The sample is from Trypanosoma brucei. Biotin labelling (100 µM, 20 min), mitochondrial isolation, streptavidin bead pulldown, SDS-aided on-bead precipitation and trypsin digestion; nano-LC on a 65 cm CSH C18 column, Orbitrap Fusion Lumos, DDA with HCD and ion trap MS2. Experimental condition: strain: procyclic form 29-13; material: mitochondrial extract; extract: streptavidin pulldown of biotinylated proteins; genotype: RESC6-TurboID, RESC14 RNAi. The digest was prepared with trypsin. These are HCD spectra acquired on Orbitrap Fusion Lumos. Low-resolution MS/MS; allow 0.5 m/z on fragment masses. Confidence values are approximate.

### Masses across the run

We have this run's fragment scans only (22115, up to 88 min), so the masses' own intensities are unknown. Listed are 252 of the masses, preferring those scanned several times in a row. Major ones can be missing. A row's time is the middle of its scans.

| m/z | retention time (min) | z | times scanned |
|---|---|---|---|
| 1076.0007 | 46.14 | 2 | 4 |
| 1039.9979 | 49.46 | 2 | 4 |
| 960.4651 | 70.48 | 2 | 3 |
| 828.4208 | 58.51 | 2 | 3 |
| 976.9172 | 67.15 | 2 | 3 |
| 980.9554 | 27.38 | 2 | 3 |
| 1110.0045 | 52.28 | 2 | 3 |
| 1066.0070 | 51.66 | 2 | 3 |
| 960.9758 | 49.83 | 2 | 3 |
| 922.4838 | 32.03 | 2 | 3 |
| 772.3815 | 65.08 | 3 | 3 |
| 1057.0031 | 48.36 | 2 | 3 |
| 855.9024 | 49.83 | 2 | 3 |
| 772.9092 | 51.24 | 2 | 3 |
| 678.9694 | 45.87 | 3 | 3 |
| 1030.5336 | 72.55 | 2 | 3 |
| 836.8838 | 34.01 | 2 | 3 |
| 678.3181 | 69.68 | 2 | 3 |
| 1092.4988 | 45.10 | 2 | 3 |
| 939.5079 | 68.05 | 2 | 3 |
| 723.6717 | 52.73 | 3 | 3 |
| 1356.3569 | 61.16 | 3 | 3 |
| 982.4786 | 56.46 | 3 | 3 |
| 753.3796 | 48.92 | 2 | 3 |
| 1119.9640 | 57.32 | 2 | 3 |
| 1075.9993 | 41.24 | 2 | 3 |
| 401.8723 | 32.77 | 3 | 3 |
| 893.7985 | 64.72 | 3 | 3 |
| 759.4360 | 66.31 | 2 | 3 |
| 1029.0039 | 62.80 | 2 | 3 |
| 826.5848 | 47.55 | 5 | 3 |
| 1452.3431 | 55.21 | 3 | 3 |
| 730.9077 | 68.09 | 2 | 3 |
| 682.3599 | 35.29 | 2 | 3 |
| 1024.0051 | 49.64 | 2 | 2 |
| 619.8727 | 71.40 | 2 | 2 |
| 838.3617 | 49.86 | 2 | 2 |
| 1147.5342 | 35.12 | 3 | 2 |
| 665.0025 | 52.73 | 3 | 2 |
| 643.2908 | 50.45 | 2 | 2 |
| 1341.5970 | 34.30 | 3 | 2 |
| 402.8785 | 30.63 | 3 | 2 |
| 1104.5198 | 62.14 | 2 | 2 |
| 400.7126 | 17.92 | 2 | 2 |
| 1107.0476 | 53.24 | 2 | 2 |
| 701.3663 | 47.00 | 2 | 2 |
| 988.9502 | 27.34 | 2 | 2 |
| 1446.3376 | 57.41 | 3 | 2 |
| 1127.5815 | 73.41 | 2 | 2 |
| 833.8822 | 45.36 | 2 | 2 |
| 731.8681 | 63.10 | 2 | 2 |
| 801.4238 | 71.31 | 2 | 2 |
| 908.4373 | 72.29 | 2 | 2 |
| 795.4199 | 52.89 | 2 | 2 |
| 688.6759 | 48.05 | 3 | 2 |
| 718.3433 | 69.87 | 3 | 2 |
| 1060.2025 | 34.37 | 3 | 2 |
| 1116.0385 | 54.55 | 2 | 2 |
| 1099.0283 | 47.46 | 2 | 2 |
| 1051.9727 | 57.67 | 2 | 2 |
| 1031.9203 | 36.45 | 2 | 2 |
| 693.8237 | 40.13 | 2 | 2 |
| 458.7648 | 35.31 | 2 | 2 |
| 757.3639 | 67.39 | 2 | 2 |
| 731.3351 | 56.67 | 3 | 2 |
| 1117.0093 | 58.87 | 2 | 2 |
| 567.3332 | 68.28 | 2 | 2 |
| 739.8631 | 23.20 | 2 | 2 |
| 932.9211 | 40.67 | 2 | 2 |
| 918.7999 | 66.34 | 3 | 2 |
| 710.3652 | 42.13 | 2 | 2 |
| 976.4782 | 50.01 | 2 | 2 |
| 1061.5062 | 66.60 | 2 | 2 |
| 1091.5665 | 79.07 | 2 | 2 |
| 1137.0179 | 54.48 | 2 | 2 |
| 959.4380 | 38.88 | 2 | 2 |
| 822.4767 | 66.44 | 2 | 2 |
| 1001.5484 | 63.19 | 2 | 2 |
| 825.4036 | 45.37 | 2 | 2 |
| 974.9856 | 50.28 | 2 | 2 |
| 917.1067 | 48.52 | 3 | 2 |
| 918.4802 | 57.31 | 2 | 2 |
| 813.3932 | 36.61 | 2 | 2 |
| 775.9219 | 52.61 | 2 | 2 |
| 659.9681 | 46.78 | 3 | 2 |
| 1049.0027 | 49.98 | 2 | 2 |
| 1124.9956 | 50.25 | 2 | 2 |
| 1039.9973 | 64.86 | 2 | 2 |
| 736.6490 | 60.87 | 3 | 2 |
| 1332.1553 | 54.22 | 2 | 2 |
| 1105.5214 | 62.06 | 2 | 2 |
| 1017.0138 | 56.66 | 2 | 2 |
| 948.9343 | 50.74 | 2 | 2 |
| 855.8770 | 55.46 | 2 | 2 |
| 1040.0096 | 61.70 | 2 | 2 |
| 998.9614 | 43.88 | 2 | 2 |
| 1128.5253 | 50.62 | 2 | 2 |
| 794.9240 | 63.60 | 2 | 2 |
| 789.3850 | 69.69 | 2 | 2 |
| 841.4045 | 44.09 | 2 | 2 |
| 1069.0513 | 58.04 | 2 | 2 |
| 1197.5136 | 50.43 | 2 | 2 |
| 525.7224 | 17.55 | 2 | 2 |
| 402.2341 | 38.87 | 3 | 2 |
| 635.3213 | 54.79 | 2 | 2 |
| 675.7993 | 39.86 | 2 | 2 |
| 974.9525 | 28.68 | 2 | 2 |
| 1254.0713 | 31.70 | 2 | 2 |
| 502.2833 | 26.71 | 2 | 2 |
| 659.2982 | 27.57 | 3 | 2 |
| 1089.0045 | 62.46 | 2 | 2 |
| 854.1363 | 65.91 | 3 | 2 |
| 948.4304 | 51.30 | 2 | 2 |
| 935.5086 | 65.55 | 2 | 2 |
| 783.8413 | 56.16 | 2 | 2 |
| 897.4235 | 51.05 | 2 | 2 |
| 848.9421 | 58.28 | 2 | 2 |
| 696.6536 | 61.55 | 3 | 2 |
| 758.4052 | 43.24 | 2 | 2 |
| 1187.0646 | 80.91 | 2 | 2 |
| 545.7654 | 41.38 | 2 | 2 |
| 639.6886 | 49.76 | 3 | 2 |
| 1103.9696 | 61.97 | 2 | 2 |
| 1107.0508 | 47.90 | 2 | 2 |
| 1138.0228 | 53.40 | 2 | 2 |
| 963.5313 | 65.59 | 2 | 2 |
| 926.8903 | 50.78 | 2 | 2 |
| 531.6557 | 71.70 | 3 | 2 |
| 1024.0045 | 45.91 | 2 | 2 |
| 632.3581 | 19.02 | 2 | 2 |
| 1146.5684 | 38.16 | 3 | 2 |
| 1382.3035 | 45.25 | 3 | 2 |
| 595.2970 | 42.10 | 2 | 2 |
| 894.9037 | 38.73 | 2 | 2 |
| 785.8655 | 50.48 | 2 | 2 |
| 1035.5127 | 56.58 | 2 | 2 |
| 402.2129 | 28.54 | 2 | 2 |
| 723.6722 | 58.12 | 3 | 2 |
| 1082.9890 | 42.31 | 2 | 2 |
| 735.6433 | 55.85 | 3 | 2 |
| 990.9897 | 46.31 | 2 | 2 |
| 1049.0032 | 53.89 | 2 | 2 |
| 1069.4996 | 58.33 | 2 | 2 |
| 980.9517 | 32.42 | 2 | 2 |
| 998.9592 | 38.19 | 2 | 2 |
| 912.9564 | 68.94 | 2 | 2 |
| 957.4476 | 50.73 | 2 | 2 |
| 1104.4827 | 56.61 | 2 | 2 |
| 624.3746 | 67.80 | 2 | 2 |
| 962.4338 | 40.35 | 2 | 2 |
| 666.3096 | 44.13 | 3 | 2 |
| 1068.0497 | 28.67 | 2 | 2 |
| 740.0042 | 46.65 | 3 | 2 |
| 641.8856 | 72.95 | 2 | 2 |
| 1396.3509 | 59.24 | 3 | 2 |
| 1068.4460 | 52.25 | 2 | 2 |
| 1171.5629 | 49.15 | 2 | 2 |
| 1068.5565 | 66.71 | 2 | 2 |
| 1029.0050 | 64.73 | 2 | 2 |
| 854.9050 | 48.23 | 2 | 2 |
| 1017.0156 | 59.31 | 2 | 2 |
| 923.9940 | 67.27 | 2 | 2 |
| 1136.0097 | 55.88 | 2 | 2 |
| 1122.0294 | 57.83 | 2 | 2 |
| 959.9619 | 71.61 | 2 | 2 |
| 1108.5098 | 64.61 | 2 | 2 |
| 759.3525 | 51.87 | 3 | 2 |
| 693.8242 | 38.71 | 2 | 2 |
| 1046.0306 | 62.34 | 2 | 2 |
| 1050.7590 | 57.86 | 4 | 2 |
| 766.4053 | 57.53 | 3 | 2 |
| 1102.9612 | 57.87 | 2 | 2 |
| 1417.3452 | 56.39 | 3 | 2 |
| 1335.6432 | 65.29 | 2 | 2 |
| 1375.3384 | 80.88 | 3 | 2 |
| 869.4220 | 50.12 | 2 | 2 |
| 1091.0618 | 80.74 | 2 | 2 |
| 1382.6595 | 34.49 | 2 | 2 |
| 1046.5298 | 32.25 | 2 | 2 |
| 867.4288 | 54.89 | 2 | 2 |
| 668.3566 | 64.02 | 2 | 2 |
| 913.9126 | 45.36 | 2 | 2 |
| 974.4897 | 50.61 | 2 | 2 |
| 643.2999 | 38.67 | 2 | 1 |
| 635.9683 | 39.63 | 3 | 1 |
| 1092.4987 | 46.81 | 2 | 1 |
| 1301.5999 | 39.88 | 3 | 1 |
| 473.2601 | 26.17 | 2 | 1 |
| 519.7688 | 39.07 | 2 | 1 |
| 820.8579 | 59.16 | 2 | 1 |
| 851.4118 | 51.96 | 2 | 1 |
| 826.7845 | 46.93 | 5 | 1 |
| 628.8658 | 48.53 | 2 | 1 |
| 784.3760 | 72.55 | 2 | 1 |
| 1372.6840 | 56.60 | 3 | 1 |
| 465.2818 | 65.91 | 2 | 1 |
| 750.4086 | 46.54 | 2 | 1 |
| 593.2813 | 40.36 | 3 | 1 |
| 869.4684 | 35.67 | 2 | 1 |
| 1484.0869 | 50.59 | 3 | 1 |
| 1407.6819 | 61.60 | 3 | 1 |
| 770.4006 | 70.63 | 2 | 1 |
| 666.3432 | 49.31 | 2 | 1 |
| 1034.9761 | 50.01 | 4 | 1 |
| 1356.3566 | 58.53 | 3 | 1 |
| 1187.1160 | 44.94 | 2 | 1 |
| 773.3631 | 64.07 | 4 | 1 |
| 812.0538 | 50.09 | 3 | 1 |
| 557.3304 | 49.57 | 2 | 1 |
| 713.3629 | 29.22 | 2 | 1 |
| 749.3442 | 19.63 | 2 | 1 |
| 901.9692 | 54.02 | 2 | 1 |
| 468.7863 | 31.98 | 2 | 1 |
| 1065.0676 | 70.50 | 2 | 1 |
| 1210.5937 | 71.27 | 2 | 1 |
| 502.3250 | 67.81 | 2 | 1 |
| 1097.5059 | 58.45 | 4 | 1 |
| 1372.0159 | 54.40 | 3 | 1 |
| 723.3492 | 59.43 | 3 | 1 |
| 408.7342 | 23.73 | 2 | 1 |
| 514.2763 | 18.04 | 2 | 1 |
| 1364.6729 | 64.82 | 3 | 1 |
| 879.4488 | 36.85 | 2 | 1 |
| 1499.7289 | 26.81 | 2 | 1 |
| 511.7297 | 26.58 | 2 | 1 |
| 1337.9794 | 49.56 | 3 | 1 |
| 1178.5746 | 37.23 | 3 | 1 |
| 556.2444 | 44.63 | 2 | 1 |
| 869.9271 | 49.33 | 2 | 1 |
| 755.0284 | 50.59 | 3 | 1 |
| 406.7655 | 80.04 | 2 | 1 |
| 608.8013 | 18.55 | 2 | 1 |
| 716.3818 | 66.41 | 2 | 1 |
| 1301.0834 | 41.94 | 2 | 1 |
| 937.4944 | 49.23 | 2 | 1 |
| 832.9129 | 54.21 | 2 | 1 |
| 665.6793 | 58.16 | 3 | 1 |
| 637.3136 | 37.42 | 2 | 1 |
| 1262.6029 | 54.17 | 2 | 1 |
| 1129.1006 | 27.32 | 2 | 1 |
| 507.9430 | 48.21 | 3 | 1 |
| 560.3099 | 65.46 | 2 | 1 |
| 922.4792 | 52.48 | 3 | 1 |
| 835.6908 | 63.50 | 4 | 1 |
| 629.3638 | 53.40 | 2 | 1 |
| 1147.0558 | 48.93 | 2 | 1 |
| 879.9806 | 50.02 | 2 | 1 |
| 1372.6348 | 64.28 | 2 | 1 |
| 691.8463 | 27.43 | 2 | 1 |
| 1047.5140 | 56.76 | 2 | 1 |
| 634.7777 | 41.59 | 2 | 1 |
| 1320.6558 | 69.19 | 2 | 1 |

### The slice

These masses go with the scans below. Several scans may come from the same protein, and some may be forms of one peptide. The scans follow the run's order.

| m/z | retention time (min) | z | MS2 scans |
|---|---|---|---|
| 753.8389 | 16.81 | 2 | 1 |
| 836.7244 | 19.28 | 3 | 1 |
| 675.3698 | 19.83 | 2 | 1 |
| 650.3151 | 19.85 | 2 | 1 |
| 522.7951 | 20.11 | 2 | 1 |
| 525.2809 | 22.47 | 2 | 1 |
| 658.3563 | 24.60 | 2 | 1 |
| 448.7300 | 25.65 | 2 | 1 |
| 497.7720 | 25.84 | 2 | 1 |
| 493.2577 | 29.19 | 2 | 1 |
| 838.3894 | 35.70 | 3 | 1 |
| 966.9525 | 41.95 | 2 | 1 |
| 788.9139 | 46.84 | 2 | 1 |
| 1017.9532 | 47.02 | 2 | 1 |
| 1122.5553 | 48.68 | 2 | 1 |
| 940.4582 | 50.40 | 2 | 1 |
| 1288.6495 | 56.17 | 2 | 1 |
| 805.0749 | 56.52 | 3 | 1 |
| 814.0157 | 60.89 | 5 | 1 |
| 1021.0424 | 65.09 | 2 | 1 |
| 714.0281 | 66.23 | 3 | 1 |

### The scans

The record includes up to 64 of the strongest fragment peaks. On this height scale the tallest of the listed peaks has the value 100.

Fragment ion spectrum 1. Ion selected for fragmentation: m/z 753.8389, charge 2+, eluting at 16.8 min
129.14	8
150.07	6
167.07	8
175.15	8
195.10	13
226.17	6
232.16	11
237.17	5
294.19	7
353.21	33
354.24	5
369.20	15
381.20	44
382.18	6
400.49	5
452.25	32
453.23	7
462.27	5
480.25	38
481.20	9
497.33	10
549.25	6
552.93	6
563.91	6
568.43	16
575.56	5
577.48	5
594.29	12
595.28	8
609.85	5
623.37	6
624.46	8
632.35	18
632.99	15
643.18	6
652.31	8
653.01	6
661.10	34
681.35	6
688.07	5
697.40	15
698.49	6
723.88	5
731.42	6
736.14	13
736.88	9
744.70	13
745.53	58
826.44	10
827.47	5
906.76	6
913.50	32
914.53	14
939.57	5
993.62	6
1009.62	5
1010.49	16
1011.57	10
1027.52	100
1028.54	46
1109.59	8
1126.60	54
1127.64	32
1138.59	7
Rank 1: GEGHVNSEEAQHGR
Certainty: 99%
Alternative assignments: none
Source protein: Uncharacterized protein (Tb05.3C6.60, Q582F0)
Fragment ions:
y(1): 175.15
b(3)-H2O: 226.17
y(2): 232.16
a(4): 353.21
y(3): 369.20
b(4): 381.20
b(4) isotope: 382.18
a(5): 452.25
b(5)-H2O: 462.27
b(5): 480.25
b(5) isotope: 481.20
y(4): 497.33
y(10)²⁺: 563.91
y(5): 568.43
b(6): 594.29
y(11)-H2O²⁺: 623.37
y(11)²⁺: 632.35
y(12)²⁺: 661.10
b(7): 681.35
y(6): 697.40
y(6) isotope: 698.49
prec-H2O²⁺: 744.70
y(7): 826.44
y(7) isotope: 827.47
y(8): 913.50
y(8) isotope: 914.53
b(9): 939.57
y(9)-H2O: 1009.62
b(10): 1010.49
b(10) isotope: 1011.57
y(9): 1027.52
y(9) isotope: 1028.54
y(10)-NH3: 1109.59
y(10): 1126.60
y(10) isotope: 1127.64
b(11): 1138.59

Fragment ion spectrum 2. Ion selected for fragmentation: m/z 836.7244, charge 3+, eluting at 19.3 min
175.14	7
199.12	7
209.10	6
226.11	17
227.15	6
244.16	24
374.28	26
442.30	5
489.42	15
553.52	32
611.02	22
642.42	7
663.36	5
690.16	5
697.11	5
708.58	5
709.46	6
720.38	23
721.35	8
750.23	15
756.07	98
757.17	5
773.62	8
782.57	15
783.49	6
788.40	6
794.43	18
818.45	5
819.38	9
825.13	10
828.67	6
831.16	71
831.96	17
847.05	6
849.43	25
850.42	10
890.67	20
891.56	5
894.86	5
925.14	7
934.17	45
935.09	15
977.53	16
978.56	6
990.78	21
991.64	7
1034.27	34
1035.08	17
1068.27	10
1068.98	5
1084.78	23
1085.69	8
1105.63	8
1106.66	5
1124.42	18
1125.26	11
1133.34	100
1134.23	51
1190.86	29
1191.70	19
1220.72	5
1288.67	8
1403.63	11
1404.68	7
Rank 1: no confident match

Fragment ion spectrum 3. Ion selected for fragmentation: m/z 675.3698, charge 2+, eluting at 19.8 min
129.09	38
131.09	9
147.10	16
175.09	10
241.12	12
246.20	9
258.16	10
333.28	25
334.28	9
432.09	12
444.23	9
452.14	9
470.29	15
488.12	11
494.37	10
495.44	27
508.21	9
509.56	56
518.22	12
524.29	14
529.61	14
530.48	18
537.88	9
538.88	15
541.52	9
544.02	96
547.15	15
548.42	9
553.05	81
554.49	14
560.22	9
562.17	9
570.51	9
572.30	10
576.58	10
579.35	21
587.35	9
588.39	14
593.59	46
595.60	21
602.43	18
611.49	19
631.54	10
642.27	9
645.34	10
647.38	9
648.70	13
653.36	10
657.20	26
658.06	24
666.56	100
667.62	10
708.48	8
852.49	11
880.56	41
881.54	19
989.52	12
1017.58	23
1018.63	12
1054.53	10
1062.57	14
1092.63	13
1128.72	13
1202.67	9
Rank 1: TRHEALTAHSVK
Certainty: 99%
Alternative assignments: none
Source protein: Uncharacterized protein (Tb07.22O10.540, Q57XM5)
Fragment ions:
y(1)-H2O: 129.09
y(1): 147.10
b(2)-NH3: 241.12
y(2): 246.20
b(2): 258.16
y(3): 333.28
y(4): 470.29
b(9)²⁺: 509.56
b(4): 524.29
b(10)-H2O²⁺: 544.02
b(10)²⁺: 553.05
y(6): 642.27
prec-H2O²⁺: 666.56
b(6): 708.48
a(8): 852.49
b(8): 880.56
b(8) isotope: 881.54
b(9): 1017.58
b(9) isotope: 1018.63
y(10): 1092.63

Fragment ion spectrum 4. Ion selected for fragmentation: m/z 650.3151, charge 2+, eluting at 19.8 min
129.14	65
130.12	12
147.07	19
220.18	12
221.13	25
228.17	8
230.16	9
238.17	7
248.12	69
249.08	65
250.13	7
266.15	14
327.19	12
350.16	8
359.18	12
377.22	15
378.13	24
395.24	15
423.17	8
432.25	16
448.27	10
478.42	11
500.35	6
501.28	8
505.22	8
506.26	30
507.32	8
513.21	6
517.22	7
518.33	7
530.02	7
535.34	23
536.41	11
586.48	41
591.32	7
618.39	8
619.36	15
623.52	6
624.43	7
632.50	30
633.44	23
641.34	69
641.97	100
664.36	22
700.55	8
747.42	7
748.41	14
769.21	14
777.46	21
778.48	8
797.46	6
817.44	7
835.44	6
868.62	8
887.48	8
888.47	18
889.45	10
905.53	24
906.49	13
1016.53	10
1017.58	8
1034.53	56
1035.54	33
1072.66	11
Rank 1: QHEQLESAETK
Certainty: 99%
Alternative assignments: none
Source protein: Uncharacterized protein (Tb07.22O10.540, Q57XM5)
Fragment ions:
y(1)-H2O: 129.14
y(1): 147.07
y(2)-H2O: 230.16
a(2): 238.17
y(2) or b(2)-H2O: 248.12
b(2): 266.15
y(3)-H2O: 359.18
y(3) or b(3)-H2O: 377.22
b(3)-NH3: 378.13
b(3): 395.24
y(4): 448.27
b(4)-H2O: 505.22
b(4)-NH3: 506.26
b(4)-NH3 isotope: 507.32
y(5)-H2O: 517.22
y(5): 535.34
y(10)²⁺: 586.48
b(5)-H2O: 618.39
b(5)-NH3: 619.36
prec-H2O²⁺: 641.34
y(6): 664.36
b(6)-H2O: 747.42
b(6)-NH3: 748.41
y(7): 777.46
y(7) isotope: 778.48
b(7)-NH3: 835.44
y(8)-H2O: 887.48
y(8)-NH3: 888.47
y(8)-NH3 isotope: 889.45
y(8): 905.53
y(8) isotope: 906.49
y(9)-H2O: 1016.53
y(9)-H2O isotope: 1017.58
y(9): 1034.53
y(9) isotope: 1035.54

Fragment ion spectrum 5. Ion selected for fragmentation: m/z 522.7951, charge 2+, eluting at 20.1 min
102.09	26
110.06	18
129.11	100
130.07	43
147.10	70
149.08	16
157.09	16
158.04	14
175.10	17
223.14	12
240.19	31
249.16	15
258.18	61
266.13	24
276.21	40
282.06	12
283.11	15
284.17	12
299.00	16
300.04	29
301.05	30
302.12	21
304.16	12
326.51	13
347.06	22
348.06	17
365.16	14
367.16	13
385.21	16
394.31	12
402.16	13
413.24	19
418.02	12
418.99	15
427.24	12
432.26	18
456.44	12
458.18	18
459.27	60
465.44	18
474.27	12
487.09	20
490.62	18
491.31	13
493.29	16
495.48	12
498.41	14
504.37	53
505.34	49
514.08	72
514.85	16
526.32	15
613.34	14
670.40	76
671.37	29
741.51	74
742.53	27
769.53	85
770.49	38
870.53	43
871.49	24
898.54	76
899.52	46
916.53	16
Rank 1: RQQISGVEK
Certainty: 99%
Alternative assignments: none
Source protein: Uncharacterized protein (Tb07.22O10.540, Q57XM5)
Fragment ions:
a(1) or y(1)-H2O: 129.11
y(1): 147.10
y(2): 276.21
a(3): 385.21
b(3): 413.24
y(4): 432.26
a(4): 498.41
prec-H2O²⁺: 514.08
b(4): 526.32
b(5): 613.34
b(6): 670.40
b(6) isotope: 671.37
b(7): 769.53
b(7) isotope: 770.49
b(8): 898.54
b(8) isotope: 899.52

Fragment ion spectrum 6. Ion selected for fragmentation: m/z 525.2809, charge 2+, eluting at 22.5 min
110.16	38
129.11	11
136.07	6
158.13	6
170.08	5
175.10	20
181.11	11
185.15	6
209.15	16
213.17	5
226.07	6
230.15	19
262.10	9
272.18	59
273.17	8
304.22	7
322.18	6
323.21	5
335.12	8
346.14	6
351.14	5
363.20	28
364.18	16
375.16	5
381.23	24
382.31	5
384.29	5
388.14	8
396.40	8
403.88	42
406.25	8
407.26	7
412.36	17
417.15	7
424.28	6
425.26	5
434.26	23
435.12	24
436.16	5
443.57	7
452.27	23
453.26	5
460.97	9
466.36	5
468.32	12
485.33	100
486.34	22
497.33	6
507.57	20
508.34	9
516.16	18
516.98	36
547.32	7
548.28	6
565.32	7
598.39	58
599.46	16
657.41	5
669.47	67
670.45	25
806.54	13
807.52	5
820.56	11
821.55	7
Rank 1: ENHALPAAAR
Certainty: 99%
Alternative assignments: none
Source protein: Treble clef zinc finger domain-containing protein (TB927.1.1730, Q4GZ46)
Fragment ions:
immonium H: 110.16
y(1)-NH3: 158.13
y(1): 175.10
b(2)-H2O: 226.07
b(3)-H2O: 363.20
b(3): 381.23
b(3) isotope: 382.31
y(4): 388.14
y(8)²⁺: 403.88
a(4): 424.28
b(4)-H2O: 434.26
b(4)-NH3: 435.12
b(4)-NH3 isotope: 436.16
b(4): 452.27
b(4) isotope: 453.26
y(9)²⁺: 460.97
y(5)-NH3: 468.32
y(5): 485.33
y(5) isotope: 486.34
prec-H2O²⁺: 516.16
b(5)-H2O: 547.32
b(5): 565.32
y(6): 598.39
y(6) isotope: 599.46
y(7): 669.47
y(7) isotope: 670.45
y(8): 806.54
y(8) isotope: 807.52

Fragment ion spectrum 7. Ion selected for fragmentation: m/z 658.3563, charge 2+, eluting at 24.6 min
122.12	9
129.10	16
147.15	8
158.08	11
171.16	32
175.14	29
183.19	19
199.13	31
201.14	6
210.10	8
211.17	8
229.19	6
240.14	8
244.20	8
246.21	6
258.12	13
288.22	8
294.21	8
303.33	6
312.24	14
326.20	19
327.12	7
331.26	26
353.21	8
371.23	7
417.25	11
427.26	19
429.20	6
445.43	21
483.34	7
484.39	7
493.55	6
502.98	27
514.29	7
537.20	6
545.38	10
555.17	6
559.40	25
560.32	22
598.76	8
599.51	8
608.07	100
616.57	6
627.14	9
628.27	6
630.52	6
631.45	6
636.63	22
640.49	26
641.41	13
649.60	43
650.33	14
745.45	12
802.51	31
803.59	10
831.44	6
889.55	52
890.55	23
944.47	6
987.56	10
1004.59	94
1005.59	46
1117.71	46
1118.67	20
Rank 1: TPIDSGSLQNKR
Certainty: 99%
Alternative assignments: none
Source protein: Uncharacterized protein (Tb07.22O10.540, Q57XM5)
Fragment ions:
y(1)-NH3: 158.08
a(2): 171.16
y(1): 175.14
b(2): 199.13
b(3)-H2O: 294.21
y(2): 303.33
b(3): 312.24
y(3): 417.25
b(4): 427.26
y(8)²⁺: 445.43
y(9)²⁺: 502.98
b(5): 514.29
y(4): 545.38
y(10)²⁺: 559.40
y(11)²⁺: 608.07
y(5)-H2O: 640.49
prec-H2O²⁺: 649.60
y(6): 745.45
y(7): 802.51
y(7) isotope: 803.59
y(8): 889.55
y(8) isotope: 890.55
y(9)-NH3: 987.56
y(9): 1004.59
y(9) isotope: 1005.59
y(10): 1117.71
y(10) isotope: 1118.67

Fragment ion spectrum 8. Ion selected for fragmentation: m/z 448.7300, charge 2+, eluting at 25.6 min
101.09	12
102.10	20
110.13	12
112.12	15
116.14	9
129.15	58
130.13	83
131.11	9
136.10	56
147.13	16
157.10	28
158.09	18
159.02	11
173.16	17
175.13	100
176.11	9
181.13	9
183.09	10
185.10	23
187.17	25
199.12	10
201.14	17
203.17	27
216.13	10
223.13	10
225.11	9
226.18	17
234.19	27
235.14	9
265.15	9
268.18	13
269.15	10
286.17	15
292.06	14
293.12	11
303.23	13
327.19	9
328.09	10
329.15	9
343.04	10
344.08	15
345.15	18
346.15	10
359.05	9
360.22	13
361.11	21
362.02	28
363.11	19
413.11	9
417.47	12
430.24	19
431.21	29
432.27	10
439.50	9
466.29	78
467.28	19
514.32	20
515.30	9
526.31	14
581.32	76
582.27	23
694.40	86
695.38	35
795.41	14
Rank 1: TTLDYQR
Certainty: 99%
Alternative assignments: none
Source protein: Uncharacterized protein (Tb07.22O10.540, Q57XM5)
Fragment ions:
immonium Y: 136.10
y(1)-H2O: 157.10
y(1) or a(2): 175.13
b(2)-H2O: 185.10
b(2): 203.17
y(2)-NH3: 286.17
y(2): 303.23
b(4): 431.21
b(4) isotope: 432.27
y(3): 466.29
y(3) isotope: 467.28
y(4): 581.32
y(4) isotope: 582.27
y(5): 694.40
y(5) isotope: 695.38
y(6): 795.41

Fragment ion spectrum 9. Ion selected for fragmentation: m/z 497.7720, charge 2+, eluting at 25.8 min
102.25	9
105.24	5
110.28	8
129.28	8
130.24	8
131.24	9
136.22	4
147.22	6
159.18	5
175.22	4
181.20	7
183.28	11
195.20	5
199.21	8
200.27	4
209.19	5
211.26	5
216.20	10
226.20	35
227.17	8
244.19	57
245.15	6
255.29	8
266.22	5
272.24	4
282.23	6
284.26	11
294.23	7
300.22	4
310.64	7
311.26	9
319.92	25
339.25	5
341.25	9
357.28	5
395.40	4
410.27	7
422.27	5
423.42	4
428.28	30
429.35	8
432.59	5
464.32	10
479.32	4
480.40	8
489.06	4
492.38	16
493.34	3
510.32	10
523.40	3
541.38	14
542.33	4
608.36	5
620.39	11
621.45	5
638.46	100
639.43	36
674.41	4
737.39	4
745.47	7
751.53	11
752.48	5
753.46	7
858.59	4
Rank 1: unidentified

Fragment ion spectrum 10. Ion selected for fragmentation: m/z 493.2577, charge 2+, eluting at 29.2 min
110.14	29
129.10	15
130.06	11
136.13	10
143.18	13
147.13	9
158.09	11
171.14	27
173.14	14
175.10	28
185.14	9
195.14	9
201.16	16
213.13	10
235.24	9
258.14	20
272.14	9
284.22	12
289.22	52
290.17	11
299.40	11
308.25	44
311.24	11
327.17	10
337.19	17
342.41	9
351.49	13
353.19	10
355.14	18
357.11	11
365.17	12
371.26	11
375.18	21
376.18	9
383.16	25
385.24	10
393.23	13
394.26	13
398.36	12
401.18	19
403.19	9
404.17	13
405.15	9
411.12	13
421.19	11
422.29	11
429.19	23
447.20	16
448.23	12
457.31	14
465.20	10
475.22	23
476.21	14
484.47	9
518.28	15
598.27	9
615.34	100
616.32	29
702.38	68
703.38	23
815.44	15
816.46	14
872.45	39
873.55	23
Rank 1: LGLSPNDNR
Certainty: 99%
Alternative assignments: none
Source protein: propanoyl-CoA C-acyltransferase (Tb08.26A17.500, Q57XD5)
Fragment ions:
a(2): 143.18
y(1)-NH3: 158.09
b(2): 171.14
y(1): 175.10
y(2)-NH3: 272.14
b(3): 284.22
y(2): 289.22
y(5)²⁺: 308.25
b(4): 371.26
y(3): 404.17
prec-H2O²⁺: 484.47
y(4): 518.28
y(5)-NH3: 598.27
y(5): 615.34
y(5) isotope: 616.32
y(6): 702.38
y(6) isotope: 703.38
y(7): 815.44
y(8): 872.45
y(8) isotope: 873.55

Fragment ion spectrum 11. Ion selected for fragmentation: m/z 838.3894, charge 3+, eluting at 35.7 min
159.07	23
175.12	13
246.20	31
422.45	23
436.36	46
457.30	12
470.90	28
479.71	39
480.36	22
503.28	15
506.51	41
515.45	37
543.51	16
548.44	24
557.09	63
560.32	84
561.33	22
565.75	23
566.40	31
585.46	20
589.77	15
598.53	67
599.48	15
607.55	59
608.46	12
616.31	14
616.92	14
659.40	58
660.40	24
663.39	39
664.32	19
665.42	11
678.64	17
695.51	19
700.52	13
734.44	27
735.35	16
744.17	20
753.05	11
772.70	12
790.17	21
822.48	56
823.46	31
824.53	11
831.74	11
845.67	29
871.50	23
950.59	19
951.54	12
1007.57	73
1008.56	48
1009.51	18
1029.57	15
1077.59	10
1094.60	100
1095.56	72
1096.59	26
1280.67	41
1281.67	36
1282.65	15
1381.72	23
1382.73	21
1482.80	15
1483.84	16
Rank 1: unassigned

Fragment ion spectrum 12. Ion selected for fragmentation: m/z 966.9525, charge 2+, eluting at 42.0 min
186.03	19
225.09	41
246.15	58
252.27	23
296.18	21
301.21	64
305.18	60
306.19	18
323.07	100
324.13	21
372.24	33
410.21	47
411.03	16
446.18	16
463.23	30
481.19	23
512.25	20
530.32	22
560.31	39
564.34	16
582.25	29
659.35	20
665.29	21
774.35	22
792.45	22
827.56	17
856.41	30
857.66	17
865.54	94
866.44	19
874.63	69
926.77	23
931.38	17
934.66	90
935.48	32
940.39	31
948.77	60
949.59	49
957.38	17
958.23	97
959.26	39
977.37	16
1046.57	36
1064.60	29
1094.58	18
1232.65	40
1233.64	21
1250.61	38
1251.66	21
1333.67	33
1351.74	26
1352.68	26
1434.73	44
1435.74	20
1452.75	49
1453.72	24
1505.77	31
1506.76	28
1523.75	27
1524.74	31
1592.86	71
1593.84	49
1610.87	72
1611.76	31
Rank 1: unknown

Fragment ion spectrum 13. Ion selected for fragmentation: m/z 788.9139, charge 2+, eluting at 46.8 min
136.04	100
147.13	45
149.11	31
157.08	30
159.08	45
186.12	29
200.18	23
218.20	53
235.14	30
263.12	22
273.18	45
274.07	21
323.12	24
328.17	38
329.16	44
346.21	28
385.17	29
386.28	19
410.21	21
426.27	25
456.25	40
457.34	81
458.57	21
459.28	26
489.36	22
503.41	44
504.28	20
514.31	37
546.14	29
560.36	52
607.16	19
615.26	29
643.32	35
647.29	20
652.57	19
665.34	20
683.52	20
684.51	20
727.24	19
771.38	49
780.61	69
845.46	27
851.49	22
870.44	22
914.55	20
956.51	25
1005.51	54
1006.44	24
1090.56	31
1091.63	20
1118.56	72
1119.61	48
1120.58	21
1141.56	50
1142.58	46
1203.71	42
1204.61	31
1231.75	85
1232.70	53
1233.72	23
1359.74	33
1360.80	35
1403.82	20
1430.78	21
Rank 1: RPLEGYEC(cam)LLQAK
Certainty: 99%
Alternative assignments: none
Source protein: Uncharacterized protein (Tb07.22O10.540, Q57XM5)
Fragment ions:
immonium Y: 136.04
y(1): 147.13
y(2)-H2O: 200.18
y(2): 218.20
y(3)-H2O: 328.17
y(3): 346.21
y(4): 459.28
b(8)²⁺: 503.41
b(7): 845.46
b(8): 1005.51
b(8) isotope: 1006.44
b(9): 1118.56
b(9) isotope: 1119.61
b(10): 1231.75
b(10) isotope: 1232.70
b(11): 1359.74
b(11) isotope: 1360.80
y(12)-NH3: 1403.82
b(12): 1430.78

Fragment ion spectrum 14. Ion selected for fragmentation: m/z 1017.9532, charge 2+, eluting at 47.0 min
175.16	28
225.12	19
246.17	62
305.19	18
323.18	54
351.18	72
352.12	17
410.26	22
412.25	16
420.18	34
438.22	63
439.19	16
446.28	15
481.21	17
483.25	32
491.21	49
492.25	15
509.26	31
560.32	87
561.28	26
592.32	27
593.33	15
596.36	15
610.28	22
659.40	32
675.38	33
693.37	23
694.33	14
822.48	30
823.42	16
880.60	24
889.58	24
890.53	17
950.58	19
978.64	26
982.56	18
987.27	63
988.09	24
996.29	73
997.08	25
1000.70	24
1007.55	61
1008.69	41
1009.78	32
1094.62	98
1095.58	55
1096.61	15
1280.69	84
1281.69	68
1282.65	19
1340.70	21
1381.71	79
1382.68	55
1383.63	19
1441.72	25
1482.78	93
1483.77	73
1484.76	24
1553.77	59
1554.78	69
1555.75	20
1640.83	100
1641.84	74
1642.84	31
Rank 1: unassigned

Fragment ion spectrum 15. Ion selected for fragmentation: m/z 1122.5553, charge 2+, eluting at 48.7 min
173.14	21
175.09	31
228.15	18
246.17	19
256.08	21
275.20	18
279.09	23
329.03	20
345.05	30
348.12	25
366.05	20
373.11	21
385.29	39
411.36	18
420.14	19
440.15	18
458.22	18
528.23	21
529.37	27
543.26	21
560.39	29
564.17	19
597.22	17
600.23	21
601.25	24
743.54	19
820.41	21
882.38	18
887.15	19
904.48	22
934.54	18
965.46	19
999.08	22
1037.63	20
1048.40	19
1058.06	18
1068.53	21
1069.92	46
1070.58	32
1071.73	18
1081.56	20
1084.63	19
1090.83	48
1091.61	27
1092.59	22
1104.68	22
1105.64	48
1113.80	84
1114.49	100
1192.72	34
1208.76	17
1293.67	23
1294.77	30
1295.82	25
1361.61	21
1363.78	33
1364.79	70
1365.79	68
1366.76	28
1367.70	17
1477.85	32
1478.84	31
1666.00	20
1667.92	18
Rank 1: not identified

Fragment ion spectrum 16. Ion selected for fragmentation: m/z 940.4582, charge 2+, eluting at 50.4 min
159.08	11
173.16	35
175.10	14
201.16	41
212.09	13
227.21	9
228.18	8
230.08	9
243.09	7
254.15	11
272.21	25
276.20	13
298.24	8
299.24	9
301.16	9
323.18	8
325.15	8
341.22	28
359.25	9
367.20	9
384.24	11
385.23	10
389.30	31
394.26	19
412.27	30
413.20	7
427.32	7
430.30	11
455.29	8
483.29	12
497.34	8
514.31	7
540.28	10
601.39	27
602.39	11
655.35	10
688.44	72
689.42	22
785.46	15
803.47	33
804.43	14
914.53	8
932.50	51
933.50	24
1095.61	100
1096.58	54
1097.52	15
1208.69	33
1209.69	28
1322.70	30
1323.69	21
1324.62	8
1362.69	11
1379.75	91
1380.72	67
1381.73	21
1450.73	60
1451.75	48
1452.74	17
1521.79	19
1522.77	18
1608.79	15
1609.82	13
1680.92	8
Rank 1: SLASAAGNLYEDSPDLTR
Certainty: 99%
Alternative assignments: none
Source protein: propanoyl-CoA C-acyltransferase (Tb08.26A17.500, Q57XD5)
Fragment ions:
a(2): 173.16
y(1): 175.10
b(2): 201.16
b(3)-H2O: 254.15
b(3): 272.21
y(2): 276.20
b(4)-H2O: 341.22
b(4): 359.25
y(3): 389.30
b(5)-H2O: 412.27
b(5)-H2O isotope: 413.20
b(5): 430.30
b(6)-H2O: 483.29
b(7)-H2O: 540.28
y(5): 601.39
y(5) isotope: 602.39
b(8)-NH3: 655.35
y(6): 688.44
y(6) isotope: 689.42
b(9): 785.46
y(7): 803.47
y(7) isotope: 804.43
y(8)-H2O: 914.53
y(8): 932.50
y(8) isotope: 933.50
y(9): 1095.61
y(9) isotope: 1096.58
y(10): 1208.69
y(10) isotope: 1209.69
y(11): 1322.70
y(11) isotope: 1323.69
y(12)-NH3: 1362.69
y(12): 1379.75
y(12) isotope: 1380.72
y(13): 1450.73
y(13) isotope: 1451.75
y(14): 1521.79
y(14) isotope: 1522.77
y(15): 1608.79
y(15) isotope: 1609.82

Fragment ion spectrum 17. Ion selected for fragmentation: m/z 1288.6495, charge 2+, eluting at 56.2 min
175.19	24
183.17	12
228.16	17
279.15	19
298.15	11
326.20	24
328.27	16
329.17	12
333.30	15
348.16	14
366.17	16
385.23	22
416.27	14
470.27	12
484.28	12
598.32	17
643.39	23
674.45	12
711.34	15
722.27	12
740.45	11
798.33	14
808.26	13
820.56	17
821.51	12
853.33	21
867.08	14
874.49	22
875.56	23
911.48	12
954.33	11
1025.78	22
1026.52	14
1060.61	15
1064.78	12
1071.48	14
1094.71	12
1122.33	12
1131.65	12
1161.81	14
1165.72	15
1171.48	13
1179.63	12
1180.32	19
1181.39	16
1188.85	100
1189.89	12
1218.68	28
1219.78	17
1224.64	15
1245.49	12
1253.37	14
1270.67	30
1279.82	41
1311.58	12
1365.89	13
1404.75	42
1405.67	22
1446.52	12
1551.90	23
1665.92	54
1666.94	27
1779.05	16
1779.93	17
Rank 1: SLPIDGSGAINFGEGTSVAEEELKR
Certainty: 99%
Alternative assignments: none
Source protein: Uncharacterized protein (Tb07.27E10.650, Q57ZF6)
Fragment ions:
y(1): 175.19
b(2)-H2O: 183.17
b(3): 298.15
y(3): 416.27
y(5): 674.45
b(9): 798.33
y(7): 874.49
b(10): 911.48
y(18)²⁺: 954.33
y(9): 1060.61
y(10): 1161.81
y(23)²⁺: 1188.85
y(11): 1218.68
y(11) isotope: 1219.78
y(24)²⁺: 1245.49
prec-H2O²⁺: 1279.82
y(13): 1404.75
y(13) isotope: 1405.67
y(14): 1551.90
y(15): 1665.92
y(15) isotope: 1666.94
y(16): 1779.05
y(16) isotope: 1779.93

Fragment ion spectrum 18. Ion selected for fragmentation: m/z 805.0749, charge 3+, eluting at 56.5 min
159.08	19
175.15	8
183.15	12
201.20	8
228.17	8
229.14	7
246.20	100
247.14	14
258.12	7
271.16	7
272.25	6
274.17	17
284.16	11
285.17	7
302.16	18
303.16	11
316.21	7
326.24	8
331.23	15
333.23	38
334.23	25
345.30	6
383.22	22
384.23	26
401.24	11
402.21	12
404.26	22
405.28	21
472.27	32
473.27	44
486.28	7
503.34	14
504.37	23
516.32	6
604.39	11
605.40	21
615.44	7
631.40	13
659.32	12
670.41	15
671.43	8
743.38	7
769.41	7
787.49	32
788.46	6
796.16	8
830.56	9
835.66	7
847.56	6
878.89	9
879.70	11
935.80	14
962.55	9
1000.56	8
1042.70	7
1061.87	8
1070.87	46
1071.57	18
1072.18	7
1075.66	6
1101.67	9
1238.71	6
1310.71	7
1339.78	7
Rank 1: C(cam)IGGGVLSC(cam)GLTHTAVC(cam)PLDVVK
Certainty: 99%
Alternative assignments: none
Source protein: Mitochondrial carrier protein, putative (Tb09.211.1750, Q38DX9)
Fragment ions:
y(2)-H2O: 228.17
y(2): 246.20
b(2): 274.17
b(3): 331.23
y(3): 345.30
a(6): 516.32
y(6) or y(12)²⁺: 670.41
y(7): 830.56
y(15)²⁺: 835.66
y(16)²⁺: 878.89
y(17)²⁺: 935.80
y(9): 1000.56
y(21)²⁺: 1070.87
b(21)-H2O²⁺: 1075.66
y(10): 1101.67
y(11): 1238.71
y(12): 1339.78

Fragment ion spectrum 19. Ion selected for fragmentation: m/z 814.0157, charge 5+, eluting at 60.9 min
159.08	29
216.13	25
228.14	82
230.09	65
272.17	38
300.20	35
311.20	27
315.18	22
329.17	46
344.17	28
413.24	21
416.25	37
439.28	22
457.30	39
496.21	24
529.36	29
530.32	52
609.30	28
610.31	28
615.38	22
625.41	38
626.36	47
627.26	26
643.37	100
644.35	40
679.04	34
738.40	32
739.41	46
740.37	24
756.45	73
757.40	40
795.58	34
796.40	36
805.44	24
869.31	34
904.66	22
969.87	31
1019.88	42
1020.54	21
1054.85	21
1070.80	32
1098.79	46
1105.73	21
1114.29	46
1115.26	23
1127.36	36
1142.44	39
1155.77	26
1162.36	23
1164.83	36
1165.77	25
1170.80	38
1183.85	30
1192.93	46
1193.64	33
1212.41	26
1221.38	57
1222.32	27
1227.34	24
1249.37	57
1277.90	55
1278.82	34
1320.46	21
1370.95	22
Rank 1: no confident match

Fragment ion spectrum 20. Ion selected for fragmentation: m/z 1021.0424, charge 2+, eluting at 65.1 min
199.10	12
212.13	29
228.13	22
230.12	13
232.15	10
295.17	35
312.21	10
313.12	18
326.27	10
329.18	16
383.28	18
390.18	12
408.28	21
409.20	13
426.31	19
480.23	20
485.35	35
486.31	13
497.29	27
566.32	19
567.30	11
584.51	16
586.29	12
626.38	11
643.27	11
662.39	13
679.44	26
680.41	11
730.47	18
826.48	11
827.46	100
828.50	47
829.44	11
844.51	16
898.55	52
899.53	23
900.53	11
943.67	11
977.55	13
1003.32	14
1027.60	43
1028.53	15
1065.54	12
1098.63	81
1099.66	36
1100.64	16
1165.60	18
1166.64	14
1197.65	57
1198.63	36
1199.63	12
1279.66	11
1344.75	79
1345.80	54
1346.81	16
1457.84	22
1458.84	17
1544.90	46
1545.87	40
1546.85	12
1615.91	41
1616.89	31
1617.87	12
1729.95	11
Rank 1: NPTLASLFVAEAPGSTPGVGR
Certainty: 99%
Alternative assignments: none
Source protein: Uncharacterized protein (Tb07.22O10.540, Q57XM5)
Fragment ions:
b(2): 212.13
y(2): 232.15
b(3)-H2O: 295.17
b(3): 313.12
b(4)-H2O: 408.28
b(4): 426.31
b(5)-NH3: 480.23
y(5): 485.35
y(5) isotope: 486.31
b(5): 497.29
b(6)-H2O: 566.32
b(6): 584.51
y(6): 586.29
b(7)-H2O: 679.44
y(8): 730.47
b(8)-H2O: 826.48
y(9): 827.46
y(9) isotope: 828.50
b(8): 844.51
y(10): 898.55
y(10) isotope: 899.53
b(9): 943.67
y(11): 1027.60
y(11) isotope: 1028.53
y(12): 1098.63
y(12) isotope: 1099.66
y(13): 1197.65
y(13) isotope: 1198.63
y(14): 1344.75
y(14) isotope: 1345.80
y(15): 1457.84
y(15) isotope: 1458.84
y(16): 1544.90
y(16) isotope: 1545.87
y(17): 1615.91
y(17) isotope: 1616.89

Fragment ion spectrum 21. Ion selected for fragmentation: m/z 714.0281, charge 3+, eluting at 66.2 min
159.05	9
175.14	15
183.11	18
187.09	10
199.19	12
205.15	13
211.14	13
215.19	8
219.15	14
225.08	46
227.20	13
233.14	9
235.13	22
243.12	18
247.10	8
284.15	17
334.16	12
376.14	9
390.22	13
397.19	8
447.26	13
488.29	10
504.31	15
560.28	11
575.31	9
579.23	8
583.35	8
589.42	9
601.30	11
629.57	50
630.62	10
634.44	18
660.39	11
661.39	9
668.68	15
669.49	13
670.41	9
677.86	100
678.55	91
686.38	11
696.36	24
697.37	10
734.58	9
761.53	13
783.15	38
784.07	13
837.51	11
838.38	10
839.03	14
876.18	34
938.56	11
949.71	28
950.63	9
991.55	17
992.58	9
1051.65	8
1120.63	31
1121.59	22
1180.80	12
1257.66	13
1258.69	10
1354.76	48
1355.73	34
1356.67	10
Rank 1: (ac)-SIFGEPLPHEDDTATSLIR
Certainty: 99%
Alternative assignments: none
Source protein: C2 domain-containing protein (Tb07.28B13.500, Q57WH0)
Fragment ions:
y(1): 175.14
a(2): 215.19
b(2)-H2O: 225.08
b(2): 243.12
b(3): 390.22
b(4): 447.26
y(4): 488.29
b(10)²⁺: 575.31
y(5): 589.42
y(11)²⁺: 629.57
y(6): 660.39
y(12)²⁺: 677.86
y(13)²⁺: 734.58
y(7): 761.53
y(14)²⁺: 783.15
y(16)²⁺: 876.18
y(17)²⁺: 949.71
y(9): 991.55
y(9) isotope: 992.58
y(10): 1120.63
y(10) isotope: 1121.59
y(11): 1257.66
y(11) isotope: 1258.69
y(12): 1354.76
y(12) isotope: 1355.73

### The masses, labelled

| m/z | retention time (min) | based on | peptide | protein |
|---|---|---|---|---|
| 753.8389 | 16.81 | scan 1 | GEGHVNSEEAQHGR | Tb05.3C6.60 |
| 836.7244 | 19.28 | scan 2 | no label | - |
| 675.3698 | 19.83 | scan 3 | TRHEALTAHSVK | Tb07.22O10.540 |
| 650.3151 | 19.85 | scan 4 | QHEQLESAETK | Tb07.22O10.540 |
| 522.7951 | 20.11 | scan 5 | RQQISGVEK | Tb07.22O10.540 |
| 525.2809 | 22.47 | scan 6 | ENHALPAAAR | Treble clef zinc finger domain-containing protein (Q4GZ46) |
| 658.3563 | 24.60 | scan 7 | TPIDSGSLQNKR | Tb07.22O10.540 |
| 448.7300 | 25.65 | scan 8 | TTLDYQR | Tb07.22O10.540 |
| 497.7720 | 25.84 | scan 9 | no label | - |
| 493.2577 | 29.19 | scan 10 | LGLSPNDNR | Tb08.26A17.500 |
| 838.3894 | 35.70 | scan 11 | no label | - |
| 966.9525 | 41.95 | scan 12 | no label | - |
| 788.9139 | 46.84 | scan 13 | RPLEGYEC(cam)LLQAK | Tb07.22O10.540 |
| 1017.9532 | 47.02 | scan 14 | no label | - |
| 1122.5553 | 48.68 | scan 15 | no label | - |
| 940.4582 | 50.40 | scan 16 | SLASAAGNLYEDSPDLTR | Tb08.26A17.500 |
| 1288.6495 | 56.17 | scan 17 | SLPIDGSGAINFGEGTSVAEEELKR | Tb07.27E10.650 |
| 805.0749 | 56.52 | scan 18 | C(cam)IGGGVLSC(cam)GLTHTAVC(cam)PLDVVK | Mitochondrial carrier protein, putative (Q38DX9) |
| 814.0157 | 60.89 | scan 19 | no label | - |
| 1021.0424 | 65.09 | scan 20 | NPTLASLFVAEAPGSTPGVGR | Tb07.22O10.540 |
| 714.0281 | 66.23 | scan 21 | (ac)-SIFGEPLPHEDDTATSLIR | Tb07.28B13.500 |

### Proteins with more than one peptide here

- Scans 3, 4, 5, 7, 8, 13 and 20: 7 peptides of Uncharacterized protein (Tb07.22O10.540, Q57XM5). These scans cover residues 25-36, 68-74, 126-138, 230-250, 253-264, 421-429 and 502-512 of its 703 residues.
- Scans 10 and 16: 2 peptides of propanoyl-CoA C-acyltransferase (Tb08.26A17.500, Q57XD5). These scans cover residues 276-284 and 290-307 of its 438 residues.